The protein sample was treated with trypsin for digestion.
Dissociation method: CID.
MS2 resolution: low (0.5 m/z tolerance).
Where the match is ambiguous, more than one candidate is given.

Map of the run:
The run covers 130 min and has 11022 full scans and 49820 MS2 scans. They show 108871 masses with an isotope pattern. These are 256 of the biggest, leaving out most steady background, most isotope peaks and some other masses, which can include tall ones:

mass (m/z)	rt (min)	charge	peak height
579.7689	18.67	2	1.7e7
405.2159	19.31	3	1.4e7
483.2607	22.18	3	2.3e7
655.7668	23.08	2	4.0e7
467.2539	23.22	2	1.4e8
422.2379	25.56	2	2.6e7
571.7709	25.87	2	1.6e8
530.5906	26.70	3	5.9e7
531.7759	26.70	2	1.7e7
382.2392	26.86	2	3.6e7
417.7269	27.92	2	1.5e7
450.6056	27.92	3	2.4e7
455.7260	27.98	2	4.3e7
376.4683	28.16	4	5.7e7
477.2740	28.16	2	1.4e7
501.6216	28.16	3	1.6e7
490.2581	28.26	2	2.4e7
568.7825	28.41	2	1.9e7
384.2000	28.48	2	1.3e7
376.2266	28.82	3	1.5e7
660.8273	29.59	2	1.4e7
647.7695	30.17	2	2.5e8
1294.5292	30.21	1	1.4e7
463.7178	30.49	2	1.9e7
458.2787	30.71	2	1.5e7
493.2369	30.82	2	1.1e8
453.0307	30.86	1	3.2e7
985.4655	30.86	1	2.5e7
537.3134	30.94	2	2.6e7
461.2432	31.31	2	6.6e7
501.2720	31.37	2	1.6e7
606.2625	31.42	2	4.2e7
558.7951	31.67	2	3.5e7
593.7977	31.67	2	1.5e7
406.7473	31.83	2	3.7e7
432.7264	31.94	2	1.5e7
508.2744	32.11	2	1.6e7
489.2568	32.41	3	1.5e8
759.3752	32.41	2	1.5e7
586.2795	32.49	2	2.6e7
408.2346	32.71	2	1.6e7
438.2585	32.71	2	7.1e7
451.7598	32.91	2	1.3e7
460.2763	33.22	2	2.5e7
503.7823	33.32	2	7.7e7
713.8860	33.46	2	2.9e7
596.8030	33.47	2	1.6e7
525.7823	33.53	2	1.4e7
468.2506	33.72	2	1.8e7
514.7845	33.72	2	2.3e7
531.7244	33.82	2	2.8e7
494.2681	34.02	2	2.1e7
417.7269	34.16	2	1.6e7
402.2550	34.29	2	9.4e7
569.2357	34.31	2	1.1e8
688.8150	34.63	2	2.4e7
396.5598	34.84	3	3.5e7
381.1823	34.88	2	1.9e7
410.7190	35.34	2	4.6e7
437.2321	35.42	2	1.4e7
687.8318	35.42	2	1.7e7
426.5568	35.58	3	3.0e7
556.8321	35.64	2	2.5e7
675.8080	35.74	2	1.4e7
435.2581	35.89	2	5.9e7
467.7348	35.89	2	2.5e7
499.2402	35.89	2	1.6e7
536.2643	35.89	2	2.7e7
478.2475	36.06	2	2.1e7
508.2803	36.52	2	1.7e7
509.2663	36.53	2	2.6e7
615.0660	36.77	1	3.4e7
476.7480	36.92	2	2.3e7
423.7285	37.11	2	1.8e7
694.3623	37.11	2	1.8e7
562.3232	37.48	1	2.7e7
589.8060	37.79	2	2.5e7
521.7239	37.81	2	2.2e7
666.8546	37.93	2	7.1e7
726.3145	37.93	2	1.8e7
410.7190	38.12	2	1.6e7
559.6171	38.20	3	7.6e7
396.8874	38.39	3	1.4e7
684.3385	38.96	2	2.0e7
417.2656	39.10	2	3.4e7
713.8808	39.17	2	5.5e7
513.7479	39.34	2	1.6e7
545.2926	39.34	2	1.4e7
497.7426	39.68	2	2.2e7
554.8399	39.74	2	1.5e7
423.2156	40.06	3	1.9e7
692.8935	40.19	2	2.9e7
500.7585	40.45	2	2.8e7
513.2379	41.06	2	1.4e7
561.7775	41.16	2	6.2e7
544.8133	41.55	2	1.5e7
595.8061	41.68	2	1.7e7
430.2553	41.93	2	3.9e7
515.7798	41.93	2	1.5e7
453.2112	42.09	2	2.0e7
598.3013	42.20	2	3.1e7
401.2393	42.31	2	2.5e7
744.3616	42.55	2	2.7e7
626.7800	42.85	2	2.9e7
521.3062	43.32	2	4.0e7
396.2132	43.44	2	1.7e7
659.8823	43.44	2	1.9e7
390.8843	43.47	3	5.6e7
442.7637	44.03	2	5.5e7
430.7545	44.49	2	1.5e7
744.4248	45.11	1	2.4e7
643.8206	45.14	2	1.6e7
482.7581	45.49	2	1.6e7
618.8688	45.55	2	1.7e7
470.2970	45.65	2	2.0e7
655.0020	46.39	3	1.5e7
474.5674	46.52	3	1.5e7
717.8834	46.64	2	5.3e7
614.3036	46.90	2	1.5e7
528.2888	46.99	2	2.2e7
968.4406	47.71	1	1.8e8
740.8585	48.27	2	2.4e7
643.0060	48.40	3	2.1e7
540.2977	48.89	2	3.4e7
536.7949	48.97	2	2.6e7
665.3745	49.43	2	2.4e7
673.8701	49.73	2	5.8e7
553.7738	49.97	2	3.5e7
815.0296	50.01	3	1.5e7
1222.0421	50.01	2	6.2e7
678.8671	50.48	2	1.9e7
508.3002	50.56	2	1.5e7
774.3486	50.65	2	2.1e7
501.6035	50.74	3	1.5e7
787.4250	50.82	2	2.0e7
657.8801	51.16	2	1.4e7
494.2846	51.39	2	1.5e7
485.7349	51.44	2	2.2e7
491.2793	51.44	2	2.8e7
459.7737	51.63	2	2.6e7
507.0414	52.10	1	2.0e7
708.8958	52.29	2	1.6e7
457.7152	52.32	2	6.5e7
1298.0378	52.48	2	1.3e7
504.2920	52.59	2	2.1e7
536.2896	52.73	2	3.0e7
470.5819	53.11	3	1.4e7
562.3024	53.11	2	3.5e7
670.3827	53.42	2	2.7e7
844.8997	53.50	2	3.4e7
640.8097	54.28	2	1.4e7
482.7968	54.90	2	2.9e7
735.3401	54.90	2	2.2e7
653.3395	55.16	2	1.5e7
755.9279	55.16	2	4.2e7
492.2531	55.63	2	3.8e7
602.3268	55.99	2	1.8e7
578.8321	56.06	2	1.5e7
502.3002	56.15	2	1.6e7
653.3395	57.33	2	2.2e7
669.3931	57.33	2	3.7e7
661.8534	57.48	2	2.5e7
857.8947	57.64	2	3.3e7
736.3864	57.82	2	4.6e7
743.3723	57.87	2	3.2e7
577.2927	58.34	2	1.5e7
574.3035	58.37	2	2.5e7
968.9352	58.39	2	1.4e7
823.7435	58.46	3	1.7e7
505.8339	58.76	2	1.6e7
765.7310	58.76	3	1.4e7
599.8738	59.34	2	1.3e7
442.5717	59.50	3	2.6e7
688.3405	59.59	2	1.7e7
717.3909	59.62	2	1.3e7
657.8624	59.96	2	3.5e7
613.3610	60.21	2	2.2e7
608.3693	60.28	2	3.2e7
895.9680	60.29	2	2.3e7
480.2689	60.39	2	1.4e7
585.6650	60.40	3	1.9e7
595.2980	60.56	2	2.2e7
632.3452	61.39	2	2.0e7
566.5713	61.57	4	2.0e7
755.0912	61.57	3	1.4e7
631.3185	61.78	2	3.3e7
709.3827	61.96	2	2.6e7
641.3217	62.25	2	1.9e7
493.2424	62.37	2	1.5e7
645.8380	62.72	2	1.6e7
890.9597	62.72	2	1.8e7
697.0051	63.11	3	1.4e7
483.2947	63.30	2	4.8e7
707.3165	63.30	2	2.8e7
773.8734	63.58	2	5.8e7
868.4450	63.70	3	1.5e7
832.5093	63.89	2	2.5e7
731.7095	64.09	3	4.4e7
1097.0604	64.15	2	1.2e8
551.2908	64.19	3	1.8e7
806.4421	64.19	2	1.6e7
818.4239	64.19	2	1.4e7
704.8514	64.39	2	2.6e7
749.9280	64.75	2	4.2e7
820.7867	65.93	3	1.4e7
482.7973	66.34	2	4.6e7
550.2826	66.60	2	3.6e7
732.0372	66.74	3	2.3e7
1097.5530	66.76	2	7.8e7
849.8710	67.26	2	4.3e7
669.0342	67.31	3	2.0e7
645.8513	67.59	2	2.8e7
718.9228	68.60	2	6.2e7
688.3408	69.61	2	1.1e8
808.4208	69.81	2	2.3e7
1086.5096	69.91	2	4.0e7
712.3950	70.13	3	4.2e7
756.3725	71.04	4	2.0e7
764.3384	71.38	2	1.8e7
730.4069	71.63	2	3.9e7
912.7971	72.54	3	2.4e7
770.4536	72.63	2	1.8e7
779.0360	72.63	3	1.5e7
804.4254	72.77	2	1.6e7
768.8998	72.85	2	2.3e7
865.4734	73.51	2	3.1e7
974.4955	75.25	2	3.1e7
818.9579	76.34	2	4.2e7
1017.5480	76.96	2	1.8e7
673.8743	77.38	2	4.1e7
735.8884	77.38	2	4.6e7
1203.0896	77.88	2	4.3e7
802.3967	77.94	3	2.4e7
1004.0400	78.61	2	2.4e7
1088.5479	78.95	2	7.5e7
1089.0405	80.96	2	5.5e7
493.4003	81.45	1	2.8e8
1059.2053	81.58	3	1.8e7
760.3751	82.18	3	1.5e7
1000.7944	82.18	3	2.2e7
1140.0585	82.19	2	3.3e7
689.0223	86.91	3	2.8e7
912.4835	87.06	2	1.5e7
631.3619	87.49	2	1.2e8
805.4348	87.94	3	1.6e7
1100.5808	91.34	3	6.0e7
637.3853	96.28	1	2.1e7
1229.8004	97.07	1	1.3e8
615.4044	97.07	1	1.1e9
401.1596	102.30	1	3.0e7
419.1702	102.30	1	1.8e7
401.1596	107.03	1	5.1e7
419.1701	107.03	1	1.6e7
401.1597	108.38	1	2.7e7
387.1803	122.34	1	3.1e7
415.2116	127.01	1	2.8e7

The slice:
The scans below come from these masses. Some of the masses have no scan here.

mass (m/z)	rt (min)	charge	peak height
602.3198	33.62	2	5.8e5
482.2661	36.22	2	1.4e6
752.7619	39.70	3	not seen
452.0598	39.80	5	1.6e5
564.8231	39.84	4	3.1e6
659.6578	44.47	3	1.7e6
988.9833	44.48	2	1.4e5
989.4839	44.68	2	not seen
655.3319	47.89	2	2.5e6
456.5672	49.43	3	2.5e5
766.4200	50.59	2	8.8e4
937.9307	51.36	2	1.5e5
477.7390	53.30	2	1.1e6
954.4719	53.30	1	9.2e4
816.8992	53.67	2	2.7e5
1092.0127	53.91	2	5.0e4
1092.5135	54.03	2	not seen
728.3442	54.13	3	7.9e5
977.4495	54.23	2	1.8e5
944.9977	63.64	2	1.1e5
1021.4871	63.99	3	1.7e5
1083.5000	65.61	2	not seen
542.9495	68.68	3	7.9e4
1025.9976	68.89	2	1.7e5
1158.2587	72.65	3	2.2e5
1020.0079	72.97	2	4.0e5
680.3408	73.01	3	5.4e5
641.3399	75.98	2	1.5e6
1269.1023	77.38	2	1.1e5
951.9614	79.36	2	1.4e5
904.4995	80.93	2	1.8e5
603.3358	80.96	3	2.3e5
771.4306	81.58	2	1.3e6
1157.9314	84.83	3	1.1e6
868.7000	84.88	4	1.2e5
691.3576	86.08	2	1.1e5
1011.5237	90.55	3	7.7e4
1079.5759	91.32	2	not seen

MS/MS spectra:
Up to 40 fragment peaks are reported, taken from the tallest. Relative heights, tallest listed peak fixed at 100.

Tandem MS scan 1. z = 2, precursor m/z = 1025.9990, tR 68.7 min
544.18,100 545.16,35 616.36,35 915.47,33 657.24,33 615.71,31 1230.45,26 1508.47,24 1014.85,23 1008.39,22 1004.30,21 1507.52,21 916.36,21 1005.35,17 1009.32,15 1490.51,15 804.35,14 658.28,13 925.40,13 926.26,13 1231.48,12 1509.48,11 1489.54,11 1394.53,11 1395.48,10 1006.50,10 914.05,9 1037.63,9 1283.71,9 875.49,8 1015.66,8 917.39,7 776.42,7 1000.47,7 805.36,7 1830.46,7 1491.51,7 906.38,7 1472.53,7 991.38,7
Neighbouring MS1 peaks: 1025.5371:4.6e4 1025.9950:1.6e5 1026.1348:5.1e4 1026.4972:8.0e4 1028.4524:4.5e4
Identified fragments: y(5) (544.18); y(6) (657.24); y(7) (804.35); y(8) (875.49); y(9) (1004.30); b(13) (1394.53); b(14) (1507.52); b(12)-NH3 (1230.45); b(14)-H2O (1489.54); y(5) iso1 (545.16); y(6) iso1 (658.28); y(7) iso1 (805.36); y(9) iso1 (1005.35); b(12)-NH3 iso1 (1231.48); b(13) iso1 (1395.48); b(14) iso1 (1508.47)
Candidate: FAGGYYTTSVEAFIPNTGR
Confidence in the match: fairly confident

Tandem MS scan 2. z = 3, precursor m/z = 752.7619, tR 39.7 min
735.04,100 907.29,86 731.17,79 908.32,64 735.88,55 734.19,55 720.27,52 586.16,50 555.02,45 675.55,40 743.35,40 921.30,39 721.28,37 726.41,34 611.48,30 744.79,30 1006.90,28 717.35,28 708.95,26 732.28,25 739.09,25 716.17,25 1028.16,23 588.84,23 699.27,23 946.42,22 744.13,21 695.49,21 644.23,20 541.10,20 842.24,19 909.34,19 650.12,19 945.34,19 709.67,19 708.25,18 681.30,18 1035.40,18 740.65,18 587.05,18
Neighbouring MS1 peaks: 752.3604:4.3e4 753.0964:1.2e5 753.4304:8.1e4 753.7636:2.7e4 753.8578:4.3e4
Identified fragments: y(8) (907.29); y(9) (1035.40); y(13)++ (695.49); y(14)++ (744.79); b(11)++ (555.02); b(12)++ (611.48); b(13)++ (675.55); y(8) iso1 (908.32)
Candidate: SRPKPTTVGALLKPLNSEYGK
Confidence in the match: fairly confident

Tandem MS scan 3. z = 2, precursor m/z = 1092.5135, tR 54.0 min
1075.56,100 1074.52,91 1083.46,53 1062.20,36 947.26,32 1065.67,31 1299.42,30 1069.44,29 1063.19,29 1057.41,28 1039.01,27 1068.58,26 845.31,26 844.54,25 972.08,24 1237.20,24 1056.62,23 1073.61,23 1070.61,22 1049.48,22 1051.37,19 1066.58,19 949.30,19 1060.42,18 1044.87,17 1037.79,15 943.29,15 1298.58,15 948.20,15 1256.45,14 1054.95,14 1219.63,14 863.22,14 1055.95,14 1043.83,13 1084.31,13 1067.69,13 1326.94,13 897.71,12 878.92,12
Identified fragments: y(8) (947.26); y(9) (1062.20); b(11)-NH3 (1219.63); p-H2O++ (1083.46); y(8) iso1 (948.20); y(9) iso1 (1063.19)
Candidate: QIHLSSDVQIDSGFSAYC[+57.0215]R with an M+1 precursor
Confidence in the match: tentative

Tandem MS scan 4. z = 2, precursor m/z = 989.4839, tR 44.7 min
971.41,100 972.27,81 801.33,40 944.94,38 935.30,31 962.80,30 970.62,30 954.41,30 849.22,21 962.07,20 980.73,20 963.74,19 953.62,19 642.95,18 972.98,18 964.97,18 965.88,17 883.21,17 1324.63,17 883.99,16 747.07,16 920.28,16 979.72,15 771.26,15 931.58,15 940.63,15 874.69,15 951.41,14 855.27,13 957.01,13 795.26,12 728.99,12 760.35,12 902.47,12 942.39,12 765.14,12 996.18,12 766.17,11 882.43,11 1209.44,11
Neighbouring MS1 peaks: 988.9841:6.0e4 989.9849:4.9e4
Identified fragments: b(8) or y(16)++ (883.21)
Candidate: VLQAQDDLVNSMKDDASK with an M+1 precursor
Confidence in the match: doubtful
Runners-up: M[+15.9949]GNPKVKWTSEEEDALK [doubtful]
Different peptides fit this precursor.

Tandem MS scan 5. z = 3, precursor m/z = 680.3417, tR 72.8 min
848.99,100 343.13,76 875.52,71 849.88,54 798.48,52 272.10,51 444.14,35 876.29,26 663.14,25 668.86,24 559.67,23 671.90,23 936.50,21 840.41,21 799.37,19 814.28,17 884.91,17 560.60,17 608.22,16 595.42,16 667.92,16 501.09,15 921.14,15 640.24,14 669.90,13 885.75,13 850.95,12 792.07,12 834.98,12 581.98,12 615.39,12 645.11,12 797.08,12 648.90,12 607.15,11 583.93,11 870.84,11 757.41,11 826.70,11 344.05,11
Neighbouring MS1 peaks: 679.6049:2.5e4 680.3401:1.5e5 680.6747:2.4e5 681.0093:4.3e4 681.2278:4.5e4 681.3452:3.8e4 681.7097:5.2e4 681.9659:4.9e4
Identified fragments: y(2) (272.10); y(3) (343.13); y(4) (444.14); y(5) (607.15); y(11)++ (648.90); b(5) (501.09); b(10)++ (559.67); b(11)++ (595.42); b(14)++ (798.48); b(15)++ (848.99); b(16)-H2O++ (875.52)
Candidate: LNSSVLEEFVAENYTAPR
Confidence in the match: fairly confident

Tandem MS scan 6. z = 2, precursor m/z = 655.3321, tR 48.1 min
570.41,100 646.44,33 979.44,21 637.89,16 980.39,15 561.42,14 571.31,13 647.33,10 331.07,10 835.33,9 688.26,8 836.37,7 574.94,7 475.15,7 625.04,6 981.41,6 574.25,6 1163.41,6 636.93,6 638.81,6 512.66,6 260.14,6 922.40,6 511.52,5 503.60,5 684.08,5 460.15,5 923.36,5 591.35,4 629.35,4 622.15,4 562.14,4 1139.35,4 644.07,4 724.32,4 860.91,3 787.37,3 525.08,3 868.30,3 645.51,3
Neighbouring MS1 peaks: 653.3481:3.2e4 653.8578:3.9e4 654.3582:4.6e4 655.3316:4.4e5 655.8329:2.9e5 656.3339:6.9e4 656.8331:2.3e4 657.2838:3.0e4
Identified fragments: y(2) (260.14); y(4) (460.15); y(5) (574.25); y(6) (688.26); y(7) (835.33); y(8) (922.40); y(9) (979.44); y(10) (1139.35); y(10)++ (570.41); b(3) (331.07); b(5) (475.15); b(6) (622.15); b(11) (1163.41); y(10)-H2O++ (561.42); p-H2O++ (646.44); y(9) iso1 (980.39)
Candidate: GLC[+57.0215]GSFNNSILK
Confidence in the match: confident

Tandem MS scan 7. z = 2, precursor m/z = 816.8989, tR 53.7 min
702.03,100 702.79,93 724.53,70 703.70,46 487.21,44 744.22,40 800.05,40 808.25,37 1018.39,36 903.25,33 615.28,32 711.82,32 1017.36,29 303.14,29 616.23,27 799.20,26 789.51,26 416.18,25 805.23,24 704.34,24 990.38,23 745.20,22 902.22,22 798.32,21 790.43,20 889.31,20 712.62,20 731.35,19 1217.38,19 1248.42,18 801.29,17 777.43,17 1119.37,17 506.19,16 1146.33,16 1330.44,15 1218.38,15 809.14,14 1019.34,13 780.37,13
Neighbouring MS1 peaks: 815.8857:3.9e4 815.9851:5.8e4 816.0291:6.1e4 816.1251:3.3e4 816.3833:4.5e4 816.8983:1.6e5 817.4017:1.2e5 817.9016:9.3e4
Identified fragments: y(2) (303.14); y(3) (416.18); y(4) (487.21); y(5) (615.28); y(6) (744.22); y(9) (1017.36); b(5) (616.23); b(6) (731.35); b(8) (889.31); b(9) (1018.39); b(10) (1146.33); b(11) (1217.38); b(12) (1330.44); y(7)-NH3 (798.32); a(9) (990.38); p-H2O++ (808.25); y(6) iso1 (745.20); b(9) iso1 (1019.34); b(11) iso1 (1218.38)
Candidate: ILEEMDSAEQALQR
Confidence in the match: confident

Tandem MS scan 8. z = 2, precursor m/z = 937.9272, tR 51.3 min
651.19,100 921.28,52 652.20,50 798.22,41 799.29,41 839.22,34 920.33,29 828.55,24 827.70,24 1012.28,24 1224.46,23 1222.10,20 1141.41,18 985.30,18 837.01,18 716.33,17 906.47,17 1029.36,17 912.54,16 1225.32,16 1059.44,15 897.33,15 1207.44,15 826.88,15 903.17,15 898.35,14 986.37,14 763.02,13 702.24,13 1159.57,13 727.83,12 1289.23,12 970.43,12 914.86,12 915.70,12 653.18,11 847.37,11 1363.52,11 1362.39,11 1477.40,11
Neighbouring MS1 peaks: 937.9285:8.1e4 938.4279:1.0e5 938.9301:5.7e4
Identified fragments: y(5) (651.19); y(6) (798.22); y(7) (897.33); y(8) (1012.28); y(9) (1141.41); y(14)++ (839.22); b(11) (1224.46); b(7)-H2O (716.33); b(10)-H2O (1059.44); y(5) iso1 (652.20); b(11) iso1 (1225.32)
Candidate: VVSIDGYEDVM[+15.9949]PYSER
Confidence in the match: fairly confident

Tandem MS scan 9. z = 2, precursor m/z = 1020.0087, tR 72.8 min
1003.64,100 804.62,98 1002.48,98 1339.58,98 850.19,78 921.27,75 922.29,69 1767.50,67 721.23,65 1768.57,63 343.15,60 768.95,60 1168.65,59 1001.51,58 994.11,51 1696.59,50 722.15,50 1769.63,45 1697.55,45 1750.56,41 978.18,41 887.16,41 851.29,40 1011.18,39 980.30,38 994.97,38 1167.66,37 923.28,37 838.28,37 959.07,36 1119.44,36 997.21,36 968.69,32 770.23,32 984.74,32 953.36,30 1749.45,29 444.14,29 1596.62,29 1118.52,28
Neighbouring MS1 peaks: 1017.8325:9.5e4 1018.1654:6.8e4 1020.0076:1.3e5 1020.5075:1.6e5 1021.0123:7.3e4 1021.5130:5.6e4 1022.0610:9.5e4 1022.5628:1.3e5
Identified fragments: y(3) (343.15); y(4) (444.14); y(6) (721.23); y(7) (850.19); y(8) (921.27); y(13)++ (770.23); b(10) (1118.52); b(15) (1696.59); p-H2O++ (1011.18); y(7) iso1 (851.29); b(15) iso1 (1697.55)
Candidate: LNSSVLEEFVAENYTAPR
Confidence in the match: fairly confident

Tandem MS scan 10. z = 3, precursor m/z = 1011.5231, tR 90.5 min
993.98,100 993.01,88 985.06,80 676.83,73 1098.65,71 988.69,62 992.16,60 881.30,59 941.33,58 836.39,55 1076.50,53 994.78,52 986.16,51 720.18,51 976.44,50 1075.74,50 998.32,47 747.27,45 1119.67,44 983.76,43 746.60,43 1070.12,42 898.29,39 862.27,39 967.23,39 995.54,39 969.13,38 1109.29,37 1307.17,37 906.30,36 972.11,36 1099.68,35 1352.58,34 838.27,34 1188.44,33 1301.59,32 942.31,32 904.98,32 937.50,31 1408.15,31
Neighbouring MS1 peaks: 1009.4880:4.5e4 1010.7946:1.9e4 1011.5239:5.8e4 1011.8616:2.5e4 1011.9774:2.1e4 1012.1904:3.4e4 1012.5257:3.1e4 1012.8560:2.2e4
Identified fragments: y(8) (941.33); y(12) (1352.58); y(20)++ (1070.12); y(21)++ (1098.65); b(7) (836.39); b(26)++ (1408.15); y(8) iso1 (942.31)
Candidate: VLLDTFFGPPSVGVYSPSVQSTLYQMAK with an M+1 precursor
Confidence in the match: tentative

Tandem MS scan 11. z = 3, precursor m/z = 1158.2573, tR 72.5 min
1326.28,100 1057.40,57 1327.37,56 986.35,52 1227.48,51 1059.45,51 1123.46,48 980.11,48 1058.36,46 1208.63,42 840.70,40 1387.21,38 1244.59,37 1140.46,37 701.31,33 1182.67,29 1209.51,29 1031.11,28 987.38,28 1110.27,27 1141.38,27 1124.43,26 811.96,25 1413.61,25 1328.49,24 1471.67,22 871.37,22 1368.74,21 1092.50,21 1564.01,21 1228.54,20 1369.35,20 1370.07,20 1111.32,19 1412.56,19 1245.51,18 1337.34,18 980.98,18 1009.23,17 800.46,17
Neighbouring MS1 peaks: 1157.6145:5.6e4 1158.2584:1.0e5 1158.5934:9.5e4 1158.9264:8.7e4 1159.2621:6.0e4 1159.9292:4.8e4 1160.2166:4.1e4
Identified fragments: y(7) (701.31); y(8) (800.46); y(9) (871.37); y(10) (986.35); y(11) (1057.40); y(13) (1227.48); y(15) (1412.56); y(17)++ (811.96); y(18)++ (840.70); b(9) (1009.23); b(10) (1110.27); b(20)++ (1031.11); b(21)++ (1059.45); b(22)++ (1123.46); b(24)++ (1208.63); b(25)++ (1244.59); b(27)++ (1337.34); b(30)++ (1471.67); b(32)++ (1564.01); y(10) iso1 (987.38); y(11) iso1 (1058.36); b(10) iso1 (1111.32); y(13) iso1 (1228.54)
Candidate: TPGHPENFETPGVEVTTGPLGQGIAN[+0.9840]AVGLALAEK
Confidence in the match: fairly confident

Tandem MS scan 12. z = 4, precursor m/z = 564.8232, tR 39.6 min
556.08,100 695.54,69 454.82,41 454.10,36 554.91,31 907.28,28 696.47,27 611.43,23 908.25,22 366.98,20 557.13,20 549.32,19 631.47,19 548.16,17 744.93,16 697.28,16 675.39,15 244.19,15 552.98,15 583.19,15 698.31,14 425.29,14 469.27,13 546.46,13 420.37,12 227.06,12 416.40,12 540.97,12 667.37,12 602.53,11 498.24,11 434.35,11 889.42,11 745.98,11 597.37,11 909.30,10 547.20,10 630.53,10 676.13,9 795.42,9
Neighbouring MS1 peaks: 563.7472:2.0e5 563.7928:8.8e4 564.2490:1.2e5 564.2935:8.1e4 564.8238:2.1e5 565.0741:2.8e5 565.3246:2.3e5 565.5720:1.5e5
The same neutral mass as scan 2, in a different charge state and at about the same time. Recurring here: that scan's b(11)++, b(12)++, b(13)++, y(8), y(13)++ and y(14)++.
Identified fragments: y(3) (366.98); y(5) (583.19); y(8) (907.28); y(8)++ (454.10); y(11)++ (631.47); y(13)++ (695.54); y(14)++ (744.93); y(15)++ (795.42); b(2) (244.19); b(4) (469.27); b(6) (667.37); b(8)++ (434.35); b(10)++ (498.24); b(11)++ (554.91); b(12)++ (611.43); b(13)++ (675.39); y(8)-H2O (889.42); b(2)-NH3 (227.06); b(5)-NH3 (549.32); b(12)-H2O++ (602.53)
Candidate: SRPKPTTVGALLKPLNSEYGK
Confidence in the match: confident

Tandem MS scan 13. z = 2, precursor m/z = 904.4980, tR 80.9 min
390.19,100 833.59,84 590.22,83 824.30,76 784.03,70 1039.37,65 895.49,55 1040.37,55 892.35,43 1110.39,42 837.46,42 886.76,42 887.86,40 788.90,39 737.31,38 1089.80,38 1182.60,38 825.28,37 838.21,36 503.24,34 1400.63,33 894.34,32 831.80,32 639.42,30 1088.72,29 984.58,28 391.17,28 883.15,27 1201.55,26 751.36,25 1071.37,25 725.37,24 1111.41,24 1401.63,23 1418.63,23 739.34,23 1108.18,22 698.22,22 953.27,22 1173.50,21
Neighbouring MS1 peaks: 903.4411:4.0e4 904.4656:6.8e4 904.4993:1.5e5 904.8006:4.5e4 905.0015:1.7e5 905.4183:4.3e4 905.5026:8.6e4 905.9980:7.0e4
Identified fragments: y(3) (390.19); y(4) (503.24); y(5) (590.22); y(6) (737.31); y(7) (824.30); y(9) (1039.37); y(10) (1110.39); b(7) (698.22); b(10) (984.58); b(11) (1071.37); b(14) (1418.63); b(8)-H2O (751.36); b(12)-NH3 (1201.55); p-H2O++ (895.49); y(3) iso1 (391.17); y(7) iso1 (825.28); y(10) iso1 (1111.41)
Candidate: LSLLSALASQSFSLSQR
Confidence in the match: fairly confident

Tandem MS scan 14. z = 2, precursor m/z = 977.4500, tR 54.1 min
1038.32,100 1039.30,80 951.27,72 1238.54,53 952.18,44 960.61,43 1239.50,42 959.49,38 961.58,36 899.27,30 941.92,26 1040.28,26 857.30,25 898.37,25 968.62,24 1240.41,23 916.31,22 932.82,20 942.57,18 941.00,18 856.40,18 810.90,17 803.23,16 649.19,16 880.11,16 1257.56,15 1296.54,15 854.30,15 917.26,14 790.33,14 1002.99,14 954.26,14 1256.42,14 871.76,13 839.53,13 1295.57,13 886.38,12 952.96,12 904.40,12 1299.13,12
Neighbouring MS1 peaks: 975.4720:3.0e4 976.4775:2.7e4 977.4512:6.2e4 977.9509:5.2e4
Identified fragments: y(8) (854.30); y(9) (951.27); y(10) (1038.32); y(12) (1238.54); b(8) (803.23); b(9) (916.31); b(9)-H2O (898.37); p-H2O++ (968.62); b(9) iso1 (917.26); y(9) iso1 (952.18); y(10) iso1 (1039.30); y(12) iso1 (1239.50)
Candidate: LSEADSISLSPDSDDFAGK
Confidence in the match: fairly confident

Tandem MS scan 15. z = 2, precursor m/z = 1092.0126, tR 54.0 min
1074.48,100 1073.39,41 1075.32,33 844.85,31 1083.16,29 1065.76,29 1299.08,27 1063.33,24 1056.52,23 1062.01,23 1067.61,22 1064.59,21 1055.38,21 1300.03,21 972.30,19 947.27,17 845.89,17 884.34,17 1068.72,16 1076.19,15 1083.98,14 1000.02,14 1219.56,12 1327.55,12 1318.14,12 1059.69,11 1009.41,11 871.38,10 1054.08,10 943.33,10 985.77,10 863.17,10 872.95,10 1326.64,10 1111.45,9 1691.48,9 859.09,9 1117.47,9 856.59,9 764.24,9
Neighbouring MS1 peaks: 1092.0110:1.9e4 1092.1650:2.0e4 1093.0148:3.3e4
Identified fragments: y(8) (947.27); b(11)-NH3 (1219.56); p-H2O++ (1083.16)
Candidate: QIHLSSDVQIDSGFSAYC[+57.0215]R
Confidence in the match: tentative

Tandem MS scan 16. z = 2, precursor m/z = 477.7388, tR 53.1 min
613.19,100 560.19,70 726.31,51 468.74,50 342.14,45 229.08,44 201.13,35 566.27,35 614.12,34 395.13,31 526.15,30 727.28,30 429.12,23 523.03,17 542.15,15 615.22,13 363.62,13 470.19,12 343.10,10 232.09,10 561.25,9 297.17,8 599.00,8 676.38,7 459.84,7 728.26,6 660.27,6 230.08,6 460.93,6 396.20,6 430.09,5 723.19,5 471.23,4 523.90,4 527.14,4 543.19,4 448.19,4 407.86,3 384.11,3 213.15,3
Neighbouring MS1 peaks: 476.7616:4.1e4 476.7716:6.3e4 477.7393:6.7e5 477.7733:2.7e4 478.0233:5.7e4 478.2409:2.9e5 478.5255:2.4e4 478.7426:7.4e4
Identified fragments: y(2) (232.09); y(3) (395.13); y(4) (526.15); y(5) (613.19); y(6) (726.31); y(6)++ (363.62); b(2) (229.08); b(3) (342.14); b(4) (429.12); b(5) (560.19); b(6) (723.19); b(5)-H2O (542.15); a(2) (201.13); p-H2O++ (468.74); y(3) iso1 (396.20); b(4) iso1 (430.09); y(4) iso1 (527.14); b(5) iso1 (561.25); y(5) iso1 (614.12); y(6) iso1 (727.28)
Candidate: DLLSMYGR
Confidence in the match: confident

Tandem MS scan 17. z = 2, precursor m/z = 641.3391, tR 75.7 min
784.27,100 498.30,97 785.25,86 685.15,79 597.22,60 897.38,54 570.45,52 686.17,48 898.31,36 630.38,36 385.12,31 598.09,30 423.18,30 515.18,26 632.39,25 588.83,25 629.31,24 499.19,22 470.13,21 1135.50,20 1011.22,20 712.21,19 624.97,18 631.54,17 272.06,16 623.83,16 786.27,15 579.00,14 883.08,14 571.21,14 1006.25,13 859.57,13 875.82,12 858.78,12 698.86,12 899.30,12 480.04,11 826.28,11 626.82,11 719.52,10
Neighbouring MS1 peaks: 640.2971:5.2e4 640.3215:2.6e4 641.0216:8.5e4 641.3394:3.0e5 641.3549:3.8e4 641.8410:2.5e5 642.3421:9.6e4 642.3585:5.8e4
Identified fragments: y(3) (423.18); y(5) (685.15); y(6) (784.27); y(7) (897.38); y(9)++ (570.45); b(3) (272.06); b(4) (385.12); b(5) (498.30); b(6) (597.22); b(7) (712.21); b(10) (1135.50); p-H2O++ (632.39); b(5) iso1 (499.19); b(6) iso1 (598.09); y(7) iso1 (898.31)
Candidate: AAELLVDFFEK
Confidence in the match: confident

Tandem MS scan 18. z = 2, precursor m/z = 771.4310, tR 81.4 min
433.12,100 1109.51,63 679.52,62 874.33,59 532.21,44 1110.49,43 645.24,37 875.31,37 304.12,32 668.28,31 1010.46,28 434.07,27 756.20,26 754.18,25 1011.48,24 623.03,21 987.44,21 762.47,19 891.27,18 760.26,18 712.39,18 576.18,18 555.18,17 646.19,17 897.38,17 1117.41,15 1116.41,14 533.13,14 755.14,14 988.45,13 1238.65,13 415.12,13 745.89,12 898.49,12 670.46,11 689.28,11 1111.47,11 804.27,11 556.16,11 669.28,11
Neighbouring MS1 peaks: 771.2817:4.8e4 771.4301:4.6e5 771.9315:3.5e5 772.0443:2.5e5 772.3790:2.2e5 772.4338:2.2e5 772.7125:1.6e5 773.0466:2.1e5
Identified fragments: y(2) (304.12); y(3) (433.12); y(4) (532.21); y(5) (645.24); y(7) (874.33); y(8) (987.44); y(9) (1116.41); y(11)++ (679.52); b(5) (555.18); b(6) (668.28); b(8) (897.38); b(9) (1010.46); b(10) (1109.51); b(11) (1238.65); y(3)-H2O (415.12); y(6)-NH3 (756.20); p-H2O++ (762.47); y(3) iso1 (434.07); y(4) iso1 (533.13); y(5) iso1 (646.19); b(6) iso1 (669.28); y(7) iso1 (875.31); b(8) iso1 (898.49); y(8) iso1 (988.45); b(10) iso1 (1110.49)
Candidate: AILQEITQLVEER
Confidence in the match: confident

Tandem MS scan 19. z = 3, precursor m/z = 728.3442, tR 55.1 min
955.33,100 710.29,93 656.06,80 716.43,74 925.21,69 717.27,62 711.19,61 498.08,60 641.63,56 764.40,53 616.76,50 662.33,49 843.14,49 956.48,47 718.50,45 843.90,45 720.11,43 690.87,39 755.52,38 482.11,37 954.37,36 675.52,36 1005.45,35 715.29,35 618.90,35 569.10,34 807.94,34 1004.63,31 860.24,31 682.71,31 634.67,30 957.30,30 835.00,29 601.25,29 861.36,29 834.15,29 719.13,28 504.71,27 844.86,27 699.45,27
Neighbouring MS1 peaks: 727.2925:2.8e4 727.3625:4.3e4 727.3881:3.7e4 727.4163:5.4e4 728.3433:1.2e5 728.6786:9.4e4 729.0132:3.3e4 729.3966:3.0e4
Identified fragments: y(3) (498.08); y(4) (569.10); y(5) (656.06); y(7) (860.24); b(9)++ (504.71); b(11)++ (618.90); b(12)++ (662.33); b(13)++ (690.87); b(14)++ (764.40); b(15)++ (807.94); b(17)++ (925.21); b(18)++ (1005.45)
Candidate: QIHLSSDVQIDSGFSAYC[+57.0215]R
Confidence in the match: confident

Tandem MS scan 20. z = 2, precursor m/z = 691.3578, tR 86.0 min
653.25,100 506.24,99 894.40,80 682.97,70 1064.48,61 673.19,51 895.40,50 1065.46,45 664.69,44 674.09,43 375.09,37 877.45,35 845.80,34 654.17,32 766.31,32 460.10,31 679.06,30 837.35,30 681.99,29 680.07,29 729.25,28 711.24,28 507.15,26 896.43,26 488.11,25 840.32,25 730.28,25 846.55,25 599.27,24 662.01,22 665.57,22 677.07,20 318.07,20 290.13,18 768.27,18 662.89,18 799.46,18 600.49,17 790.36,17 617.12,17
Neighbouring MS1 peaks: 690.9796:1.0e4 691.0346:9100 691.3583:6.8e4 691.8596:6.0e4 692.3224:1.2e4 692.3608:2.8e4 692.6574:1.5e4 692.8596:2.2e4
Identified fragments: y(4) (506.24); y(5) (653.25); y(6) (766.31); y(7) (837.35); y(8) (894.40); y(10) (1064.48); b(2) (318.07); b(3) (375.09); b(4) (488.11); b(7) (729.25); b(7)-H2O (711.24); a(2) (290.13); a(4) (460.10); y(4) iso1 (507.15); y(5) iso1 (654.17); y(8) iso1 (895.40); y(10) iso1 (1065.46)
Candidate: WMGLGALFPFSR
Confidence in the match: confident

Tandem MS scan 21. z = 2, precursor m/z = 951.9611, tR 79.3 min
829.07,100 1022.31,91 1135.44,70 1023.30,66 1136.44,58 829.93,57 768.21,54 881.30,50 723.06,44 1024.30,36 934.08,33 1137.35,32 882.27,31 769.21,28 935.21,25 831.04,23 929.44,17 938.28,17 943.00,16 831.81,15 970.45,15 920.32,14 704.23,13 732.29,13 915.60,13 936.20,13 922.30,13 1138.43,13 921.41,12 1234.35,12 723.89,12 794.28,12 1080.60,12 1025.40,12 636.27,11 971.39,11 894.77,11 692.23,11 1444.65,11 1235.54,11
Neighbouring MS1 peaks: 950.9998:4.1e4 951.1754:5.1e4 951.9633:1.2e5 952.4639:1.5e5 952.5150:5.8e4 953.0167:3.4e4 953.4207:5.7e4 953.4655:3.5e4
Identified fragments: y(9) (1022.31); y(10) (1135.44); y(11) (1234.35); y(13) (1444.65); y(13)++ (723.06); y(15)++ (829.07); b(7) (768.21); b(8) (881.30); p-H2O++ (943.00); b(7) iso1 (769.21); b(8) iso1 (882.27); y(9) iso1 (1023.30); y(10) iso1 (1136.44); y(11) iso1 (1235.54)
Candidate: DMPDPLVLPGC[+57.0215]MPLYGK
Confidence in the match: fairly confident

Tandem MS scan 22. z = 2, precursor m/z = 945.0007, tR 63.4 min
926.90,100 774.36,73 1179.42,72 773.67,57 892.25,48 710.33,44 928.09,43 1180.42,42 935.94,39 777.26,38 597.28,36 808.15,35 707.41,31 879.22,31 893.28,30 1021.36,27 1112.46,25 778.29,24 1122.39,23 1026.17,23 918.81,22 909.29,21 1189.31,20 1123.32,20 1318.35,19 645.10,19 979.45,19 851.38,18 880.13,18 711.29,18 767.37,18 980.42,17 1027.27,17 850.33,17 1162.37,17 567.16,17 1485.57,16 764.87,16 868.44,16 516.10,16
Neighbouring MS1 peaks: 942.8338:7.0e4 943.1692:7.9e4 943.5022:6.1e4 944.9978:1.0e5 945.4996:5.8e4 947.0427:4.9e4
Identified fragments: y(4) (567.16); y(6) (777.26); y(7) (892.25); y(8) (1021.36); y(9) (1122.39); y(10) (1179.42); b(6) (597.28); b(7) (710.33); b(8) (767.37); b(9) (868.44); b(11) (1112.46); b(14) (1485.57); y(10)-NH3 (1162.37); b(9)-H2O (850.33); b(10)-H2O (979.45); p-H2O++ (935.94); b(7) iso1 (711.29); y(6) iso1 (778.29); y(7) iso1 (893.28); y(9) iso1 (1123.32); y(10) iso1 (1180.42)
Candidate: IVIEAALGTEDPLYQEK
Confidence in the match: confident

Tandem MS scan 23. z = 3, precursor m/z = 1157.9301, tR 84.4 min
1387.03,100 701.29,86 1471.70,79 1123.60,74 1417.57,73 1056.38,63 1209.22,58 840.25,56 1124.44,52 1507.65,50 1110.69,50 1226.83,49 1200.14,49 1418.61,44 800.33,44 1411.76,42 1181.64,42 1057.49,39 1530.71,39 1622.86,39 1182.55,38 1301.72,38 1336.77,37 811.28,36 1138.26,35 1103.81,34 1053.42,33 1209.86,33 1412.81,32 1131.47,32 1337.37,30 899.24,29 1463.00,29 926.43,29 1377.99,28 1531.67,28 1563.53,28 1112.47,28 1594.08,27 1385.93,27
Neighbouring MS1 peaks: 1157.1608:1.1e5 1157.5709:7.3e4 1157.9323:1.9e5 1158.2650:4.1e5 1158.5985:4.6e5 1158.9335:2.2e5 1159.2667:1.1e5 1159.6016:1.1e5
Relative to scan 11, the neutral mass is about 0.98 Da lighter. The peaks in common include that scan's b(22)++, b(30)++, b(32)++, y(7), y(8) and y(18)++.
Identified fragments: y(7) (701.29); y(8) (800.33); y(11) (1056.38); y(13) (1226.83); y(15) (1411.76); y(17)++ (811.28); y(18)++ (840.25); y(25)++ (1181.64); b(18)++ (926.43); b(22)++ (1123.60); b(27)++ (1336.77); b(28)++ (1385.93); b(30)++ (1471.70); b(32)++ (1563.53); b(28)-NH3++ (1377.99); b(30)-NH3++ (1463.00); y(11) iso1 (1057.49); y(15) iso1 (1412.81)
Candidate: TPGHPENFETPGVEVTTGPLGQGIANAVGLALAEK
Confidence in the match: fairly confident

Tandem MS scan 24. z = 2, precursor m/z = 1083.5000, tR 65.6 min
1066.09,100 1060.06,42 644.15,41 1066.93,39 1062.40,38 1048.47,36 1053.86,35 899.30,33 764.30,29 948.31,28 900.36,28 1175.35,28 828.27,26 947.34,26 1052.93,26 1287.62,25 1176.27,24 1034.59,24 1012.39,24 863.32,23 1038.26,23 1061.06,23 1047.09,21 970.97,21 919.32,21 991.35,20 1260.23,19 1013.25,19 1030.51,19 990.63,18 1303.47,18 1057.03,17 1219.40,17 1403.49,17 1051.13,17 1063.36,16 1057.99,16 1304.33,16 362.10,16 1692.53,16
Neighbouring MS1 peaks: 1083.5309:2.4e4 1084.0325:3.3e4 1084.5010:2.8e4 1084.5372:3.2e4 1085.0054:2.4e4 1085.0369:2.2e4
Identified fragments: y(8) (947.34); y(9) (1062.40); y(10) (1175.35); y(11) (1303.47); b(3) (362.10); b(7) (764.30); b(8) (863.32); b(9) (991.35); b(11) (1219.40); y(9) iso1 (1063.36); y(10) iso1 (1176.27); y(11) iso1 (1304.33)
Candidate: [-17.0265]-QIHLSSDVQIDSGFSAYC[+57.0215]R
Confidence in the match: fairly confident

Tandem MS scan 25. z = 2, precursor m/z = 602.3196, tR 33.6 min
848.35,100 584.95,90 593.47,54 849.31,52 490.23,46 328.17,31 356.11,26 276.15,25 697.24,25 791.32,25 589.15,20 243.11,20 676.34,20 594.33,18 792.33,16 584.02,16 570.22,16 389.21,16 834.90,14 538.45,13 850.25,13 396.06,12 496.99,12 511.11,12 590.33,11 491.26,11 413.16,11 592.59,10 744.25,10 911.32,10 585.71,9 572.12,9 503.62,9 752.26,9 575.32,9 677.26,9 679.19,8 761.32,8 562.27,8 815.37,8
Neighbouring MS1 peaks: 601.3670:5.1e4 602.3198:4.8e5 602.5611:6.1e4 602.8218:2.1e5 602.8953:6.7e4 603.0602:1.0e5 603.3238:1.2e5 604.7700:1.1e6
Identified fragments: y(2) (276.15); y(3) (389.21); y(4) (490.23); y(6) (676.34); y(7) (791.32); y(8) (848.35); y(10)++ (538.45); b(3) (243.11); b(4) (356.11); b(5) (413.16); b(9) (815.37); b(6)-NH3 (511.11); b(8)-NH3 (697.24); b(10)-NH3 (911.32); a(4) (328.17); b(5)-NH3 or y(7)++ (396.06); p-H2O++ (593.47); y(4) iso1 (491.26); y(6) iso1 (677.26); y(7) iso1 (792.33); y(8) iso1 (849.31)
Candidate: AGNLGDSVTITR
Confidence in the match: confident

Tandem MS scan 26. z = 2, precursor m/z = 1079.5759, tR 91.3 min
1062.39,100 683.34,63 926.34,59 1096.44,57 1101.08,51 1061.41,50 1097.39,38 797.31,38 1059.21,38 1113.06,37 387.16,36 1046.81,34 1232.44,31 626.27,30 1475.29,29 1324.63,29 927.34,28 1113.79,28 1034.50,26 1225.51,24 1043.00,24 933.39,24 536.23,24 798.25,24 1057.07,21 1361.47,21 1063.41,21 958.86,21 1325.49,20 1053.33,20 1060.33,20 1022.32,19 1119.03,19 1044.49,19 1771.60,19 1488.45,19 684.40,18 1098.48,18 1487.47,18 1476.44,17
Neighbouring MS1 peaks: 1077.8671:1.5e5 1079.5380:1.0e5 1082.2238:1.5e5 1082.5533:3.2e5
Identified fragments: y(3) (387.16); y(6) (626.27); y(7) (683.34); y(8) (797.31); y(9) (926.34); y(11) (1096.44); y(12) (1225.51); y(13) (1324.63); b(8) (933.39); b(9) (1062.39); b(11) (1232.44); b(12) (1361.47); b(17) (1771.60); b(9)-H2O (1044.49); a(9) (1034.50); y(7) iso1 (684.40); y(8) iso1 (798.25); y(9) iso1 (927.34); b(9) iso1 (1063.41); y(11) iso1 (1097.39); y(13) iso1 (1325.49)
Candidate: ITYVEDIVEGLENGPAALVR
Confidence in the match: fairly confident

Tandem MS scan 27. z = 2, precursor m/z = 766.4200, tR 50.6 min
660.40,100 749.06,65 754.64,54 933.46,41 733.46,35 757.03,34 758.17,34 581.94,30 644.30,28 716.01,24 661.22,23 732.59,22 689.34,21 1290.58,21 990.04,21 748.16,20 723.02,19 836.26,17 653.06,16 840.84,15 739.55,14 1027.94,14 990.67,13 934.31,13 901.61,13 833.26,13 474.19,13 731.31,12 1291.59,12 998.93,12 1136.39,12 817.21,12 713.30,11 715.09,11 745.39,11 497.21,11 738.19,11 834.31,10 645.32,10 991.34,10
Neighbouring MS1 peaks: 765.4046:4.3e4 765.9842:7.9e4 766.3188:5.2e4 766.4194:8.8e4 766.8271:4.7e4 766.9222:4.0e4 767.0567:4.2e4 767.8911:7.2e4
Identified fragments: y(4) (474.19); y(6) (644.30); y(13) (1290.58); y(6) iso1 (645.32); y(13) iso1 (1291.59)
Candidate: LQSSGSNTIGLVLDK
Confidence in the match: fairly confident

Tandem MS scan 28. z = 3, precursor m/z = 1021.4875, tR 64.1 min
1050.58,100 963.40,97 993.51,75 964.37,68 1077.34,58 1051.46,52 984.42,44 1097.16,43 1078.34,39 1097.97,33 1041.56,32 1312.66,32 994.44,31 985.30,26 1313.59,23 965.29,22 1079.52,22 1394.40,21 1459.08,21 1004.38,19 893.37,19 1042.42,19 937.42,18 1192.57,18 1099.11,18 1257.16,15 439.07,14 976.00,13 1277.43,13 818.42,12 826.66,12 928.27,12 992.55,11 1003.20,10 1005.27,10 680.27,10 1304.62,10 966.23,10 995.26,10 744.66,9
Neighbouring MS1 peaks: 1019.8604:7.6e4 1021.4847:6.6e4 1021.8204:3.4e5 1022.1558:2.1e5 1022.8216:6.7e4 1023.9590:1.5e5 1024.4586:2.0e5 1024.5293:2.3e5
Identified fragments: y(3) (439.07); y(5) (680.27); y(8) (963.40); y(9) (1077.34); y(11) (1277.43); y(26)+++ (992.55); b(16)++ (893.37); b(17)++ (937.42); b(18)++ (993.51); b(19)++ (1050.58); b(24)++ (1312.66); b(25)++ (1394.40); b(26)++ (1459.08); b(18)-H2O++ (984.42); b(19)-H2O++ (1041.56); y(8) iso1 (964.37); y(9) iso1 (1078.34)
Candidate: SSHLPVTEYDVALDEESLNPGEQIYEK
Confidence in the match: fairly confident

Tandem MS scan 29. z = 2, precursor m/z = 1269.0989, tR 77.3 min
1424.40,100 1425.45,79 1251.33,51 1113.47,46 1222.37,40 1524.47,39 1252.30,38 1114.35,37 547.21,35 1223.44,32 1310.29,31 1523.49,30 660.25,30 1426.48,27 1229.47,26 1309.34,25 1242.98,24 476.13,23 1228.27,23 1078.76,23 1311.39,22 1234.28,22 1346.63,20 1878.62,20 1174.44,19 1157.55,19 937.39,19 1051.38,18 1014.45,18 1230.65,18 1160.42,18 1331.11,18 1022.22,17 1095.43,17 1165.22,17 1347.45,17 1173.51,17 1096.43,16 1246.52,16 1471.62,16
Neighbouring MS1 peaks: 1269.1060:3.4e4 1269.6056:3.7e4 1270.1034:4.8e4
Identified fragments: y(4) (476.13); y(5) (547.21); y(6) (660.25); y(8) (937.39); y(9) (1051.38); y(10) (1165.22); y(11) (1222.37); y(12) (1309.34); y(13) (1424.40); y(14) (1523.49); y(19)++ (1022.22); y(20)++ (1078.76); y(21)++ (1160.42); b(9) (1014.45); b(10) (1113.47); b(11) (1228.27); y(18)-NH3 (1878.62); b(10)-H2O (1095.43); b(10) iso1 (1114.35); y(11) iso1 (1223.44); y(13) iso1 (1425.45)
Candidate: AFYIFGDSLVDSGNNNYLATEAR
Confidence in the match: confident

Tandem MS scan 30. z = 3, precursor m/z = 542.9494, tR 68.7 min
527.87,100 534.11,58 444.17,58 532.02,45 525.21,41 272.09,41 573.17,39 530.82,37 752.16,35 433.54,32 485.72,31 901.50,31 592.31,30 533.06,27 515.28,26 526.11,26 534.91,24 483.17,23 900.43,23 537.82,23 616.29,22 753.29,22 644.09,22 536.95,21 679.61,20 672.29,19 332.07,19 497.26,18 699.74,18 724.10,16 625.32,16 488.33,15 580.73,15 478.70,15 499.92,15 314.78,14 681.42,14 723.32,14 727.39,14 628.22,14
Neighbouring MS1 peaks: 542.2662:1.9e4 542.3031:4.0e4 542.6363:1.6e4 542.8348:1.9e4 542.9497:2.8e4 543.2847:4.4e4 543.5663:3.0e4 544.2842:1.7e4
Identified fragments: y(2) (272.09); y(4) (444.17); y(5) (573.17); y(6) (672.29); y(8) (900.43); b(5) (515.28); b(6) (628.22); b(6)++ (314.78); b(7) (727.39); b(9)++ (478.70); b(10)++ (527.87); b(11)++ (592.31); b(5)-H2O (497.26); p-H2O+++ (536.95)
Candidate: SVNDVLVEVVEGDPR
Confidence in the match: confident

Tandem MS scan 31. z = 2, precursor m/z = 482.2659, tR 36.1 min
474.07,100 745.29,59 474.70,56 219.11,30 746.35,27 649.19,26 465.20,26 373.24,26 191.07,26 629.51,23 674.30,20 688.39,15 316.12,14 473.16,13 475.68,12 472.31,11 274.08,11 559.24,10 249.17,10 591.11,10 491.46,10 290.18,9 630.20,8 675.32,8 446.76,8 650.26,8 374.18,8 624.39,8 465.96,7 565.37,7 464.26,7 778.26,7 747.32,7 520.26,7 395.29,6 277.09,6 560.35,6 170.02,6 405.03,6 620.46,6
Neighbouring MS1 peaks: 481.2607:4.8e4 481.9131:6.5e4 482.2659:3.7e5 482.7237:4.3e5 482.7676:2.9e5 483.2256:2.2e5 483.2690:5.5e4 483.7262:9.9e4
Identified fragments: y(2) (274.08); y(3) (373.24); y(4) (472.31); y(5) (559.24); y(6) (674.30); y(7) (745.29); y(8)++ (446.76); b(2) (219.11); b(3) (290.18); b(4) (405.03); b(6) (591.11); a(2) (191.07); a(5) (464.26); p-H2O++ (473.16); y(3) iso1 (374.18); y(6) iso1 (675.32); y(7) iso1 (746.35)
Candidate: AFADSVVVR
Confidence in the match: confident

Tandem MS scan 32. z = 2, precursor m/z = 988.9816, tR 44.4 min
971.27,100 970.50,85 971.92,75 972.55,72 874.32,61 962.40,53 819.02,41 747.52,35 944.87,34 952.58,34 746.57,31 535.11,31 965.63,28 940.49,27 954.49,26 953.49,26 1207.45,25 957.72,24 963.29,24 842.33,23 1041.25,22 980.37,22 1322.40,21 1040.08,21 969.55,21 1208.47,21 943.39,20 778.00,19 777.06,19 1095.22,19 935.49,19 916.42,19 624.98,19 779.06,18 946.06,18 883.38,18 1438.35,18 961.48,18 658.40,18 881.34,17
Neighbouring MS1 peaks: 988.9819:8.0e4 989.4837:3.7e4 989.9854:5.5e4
Identified fragments: y(5) (535.11); y(8) (881.34); y(11) (1207.45); y(12) (1322.40); y(15)++ (819.02); b(8) (883.38); y(11) iso1 (1208.47)
Candidate: VLQAQDDLVNSMKDDASK
Confidence in the match: fairly confident

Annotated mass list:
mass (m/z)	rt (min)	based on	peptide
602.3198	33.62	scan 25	AGNLGDSVTITR
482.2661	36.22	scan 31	AFADSVVVR
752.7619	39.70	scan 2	SRPKPTTVGALLKPLNSEYGK
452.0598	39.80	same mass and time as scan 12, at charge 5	SRPKPTTVGALLKPLNSEYGK
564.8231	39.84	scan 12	SRPKPTTVGALLKPLNSEYGK
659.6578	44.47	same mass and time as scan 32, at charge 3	VLQAQDDLVNSMKDDASK
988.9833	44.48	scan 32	VLQAQDDLVNSMKDDASK
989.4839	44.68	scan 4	VLQAQDDLVNSMKDDASK with an M+1 precursor (only a guess)
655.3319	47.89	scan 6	GLC[+57.0215]GSFNNSILK
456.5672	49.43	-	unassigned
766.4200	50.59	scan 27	LQSSGSNTIGLVLDK
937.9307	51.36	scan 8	VVSIDGYEDVM[+15.9949]PYSER
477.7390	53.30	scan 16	DLLSMYGR
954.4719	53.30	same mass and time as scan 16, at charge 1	DLLSMYGR
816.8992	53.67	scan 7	ILEEMDSAEQALQR
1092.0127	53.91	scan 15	QIHLSSDVQIDSGFSAYC[+57.0215]R (uncertain)
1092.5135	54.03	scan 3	QIHLSSDVQIDSGFSAYC[+57.0215]R with an M+1 precursor (uncertain)
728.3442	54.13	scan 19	QIHLSSDVQIDSGFSAYC[+57.0215]R
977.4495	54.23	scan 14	LSEADSISLSPDSDDFAGK
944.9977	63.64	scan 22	IVIEAALGTEDPLYQEK
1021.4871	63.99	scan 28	SSHLPVTEYDVALDEESLNPGEQIYEK
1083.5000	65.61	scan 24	[-17.0265]-QIHLSSDVQIDSGFSAYC[+57.0215]R
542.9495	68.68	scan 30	SVNDVLVEVVEGDPR
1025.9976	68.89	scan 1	FAGGYYTTSVEAFIPNTGR
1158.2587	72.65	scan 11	TPGHPENFETPGVEVTTGPLGQGIAN[+0.9840]AVGLALAEK
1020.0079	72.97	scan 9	LNSSVLEEFVAENYTAPR
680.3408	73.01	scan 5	LNSSVLEEFVAENYTAPR
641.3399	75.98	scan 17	AAELLVDFFEK
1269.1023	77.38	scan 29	AFYIFGDSLVDSGNNNYLATEAR
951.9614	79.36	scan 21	DMPDPLVLPGC[+57.0215]MPLYGK
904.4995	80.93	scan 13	LSLLSALASQSFSLSQR
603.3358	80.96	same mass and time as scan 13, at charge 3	LSLLSALASQSFSLSQR
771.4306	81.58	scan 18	AILQEITQLVEER
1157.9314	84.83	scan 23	TPGHPENFETPGVEVTTGPLGQGIANAVGLALAEK
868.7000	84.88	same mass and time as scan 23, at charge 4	TPGHPENFETPGVEVTTGPLGQGIANAVGLALAEK
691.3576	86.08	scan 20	WMGLGALFPFSR
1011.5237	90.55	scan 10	VLLDTFFGPPSVGVYSPSVQSTLYQMAK with an M+1 precursor (uncertain)
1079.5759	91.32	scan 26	ITYVEDIVEGLENGPAALVR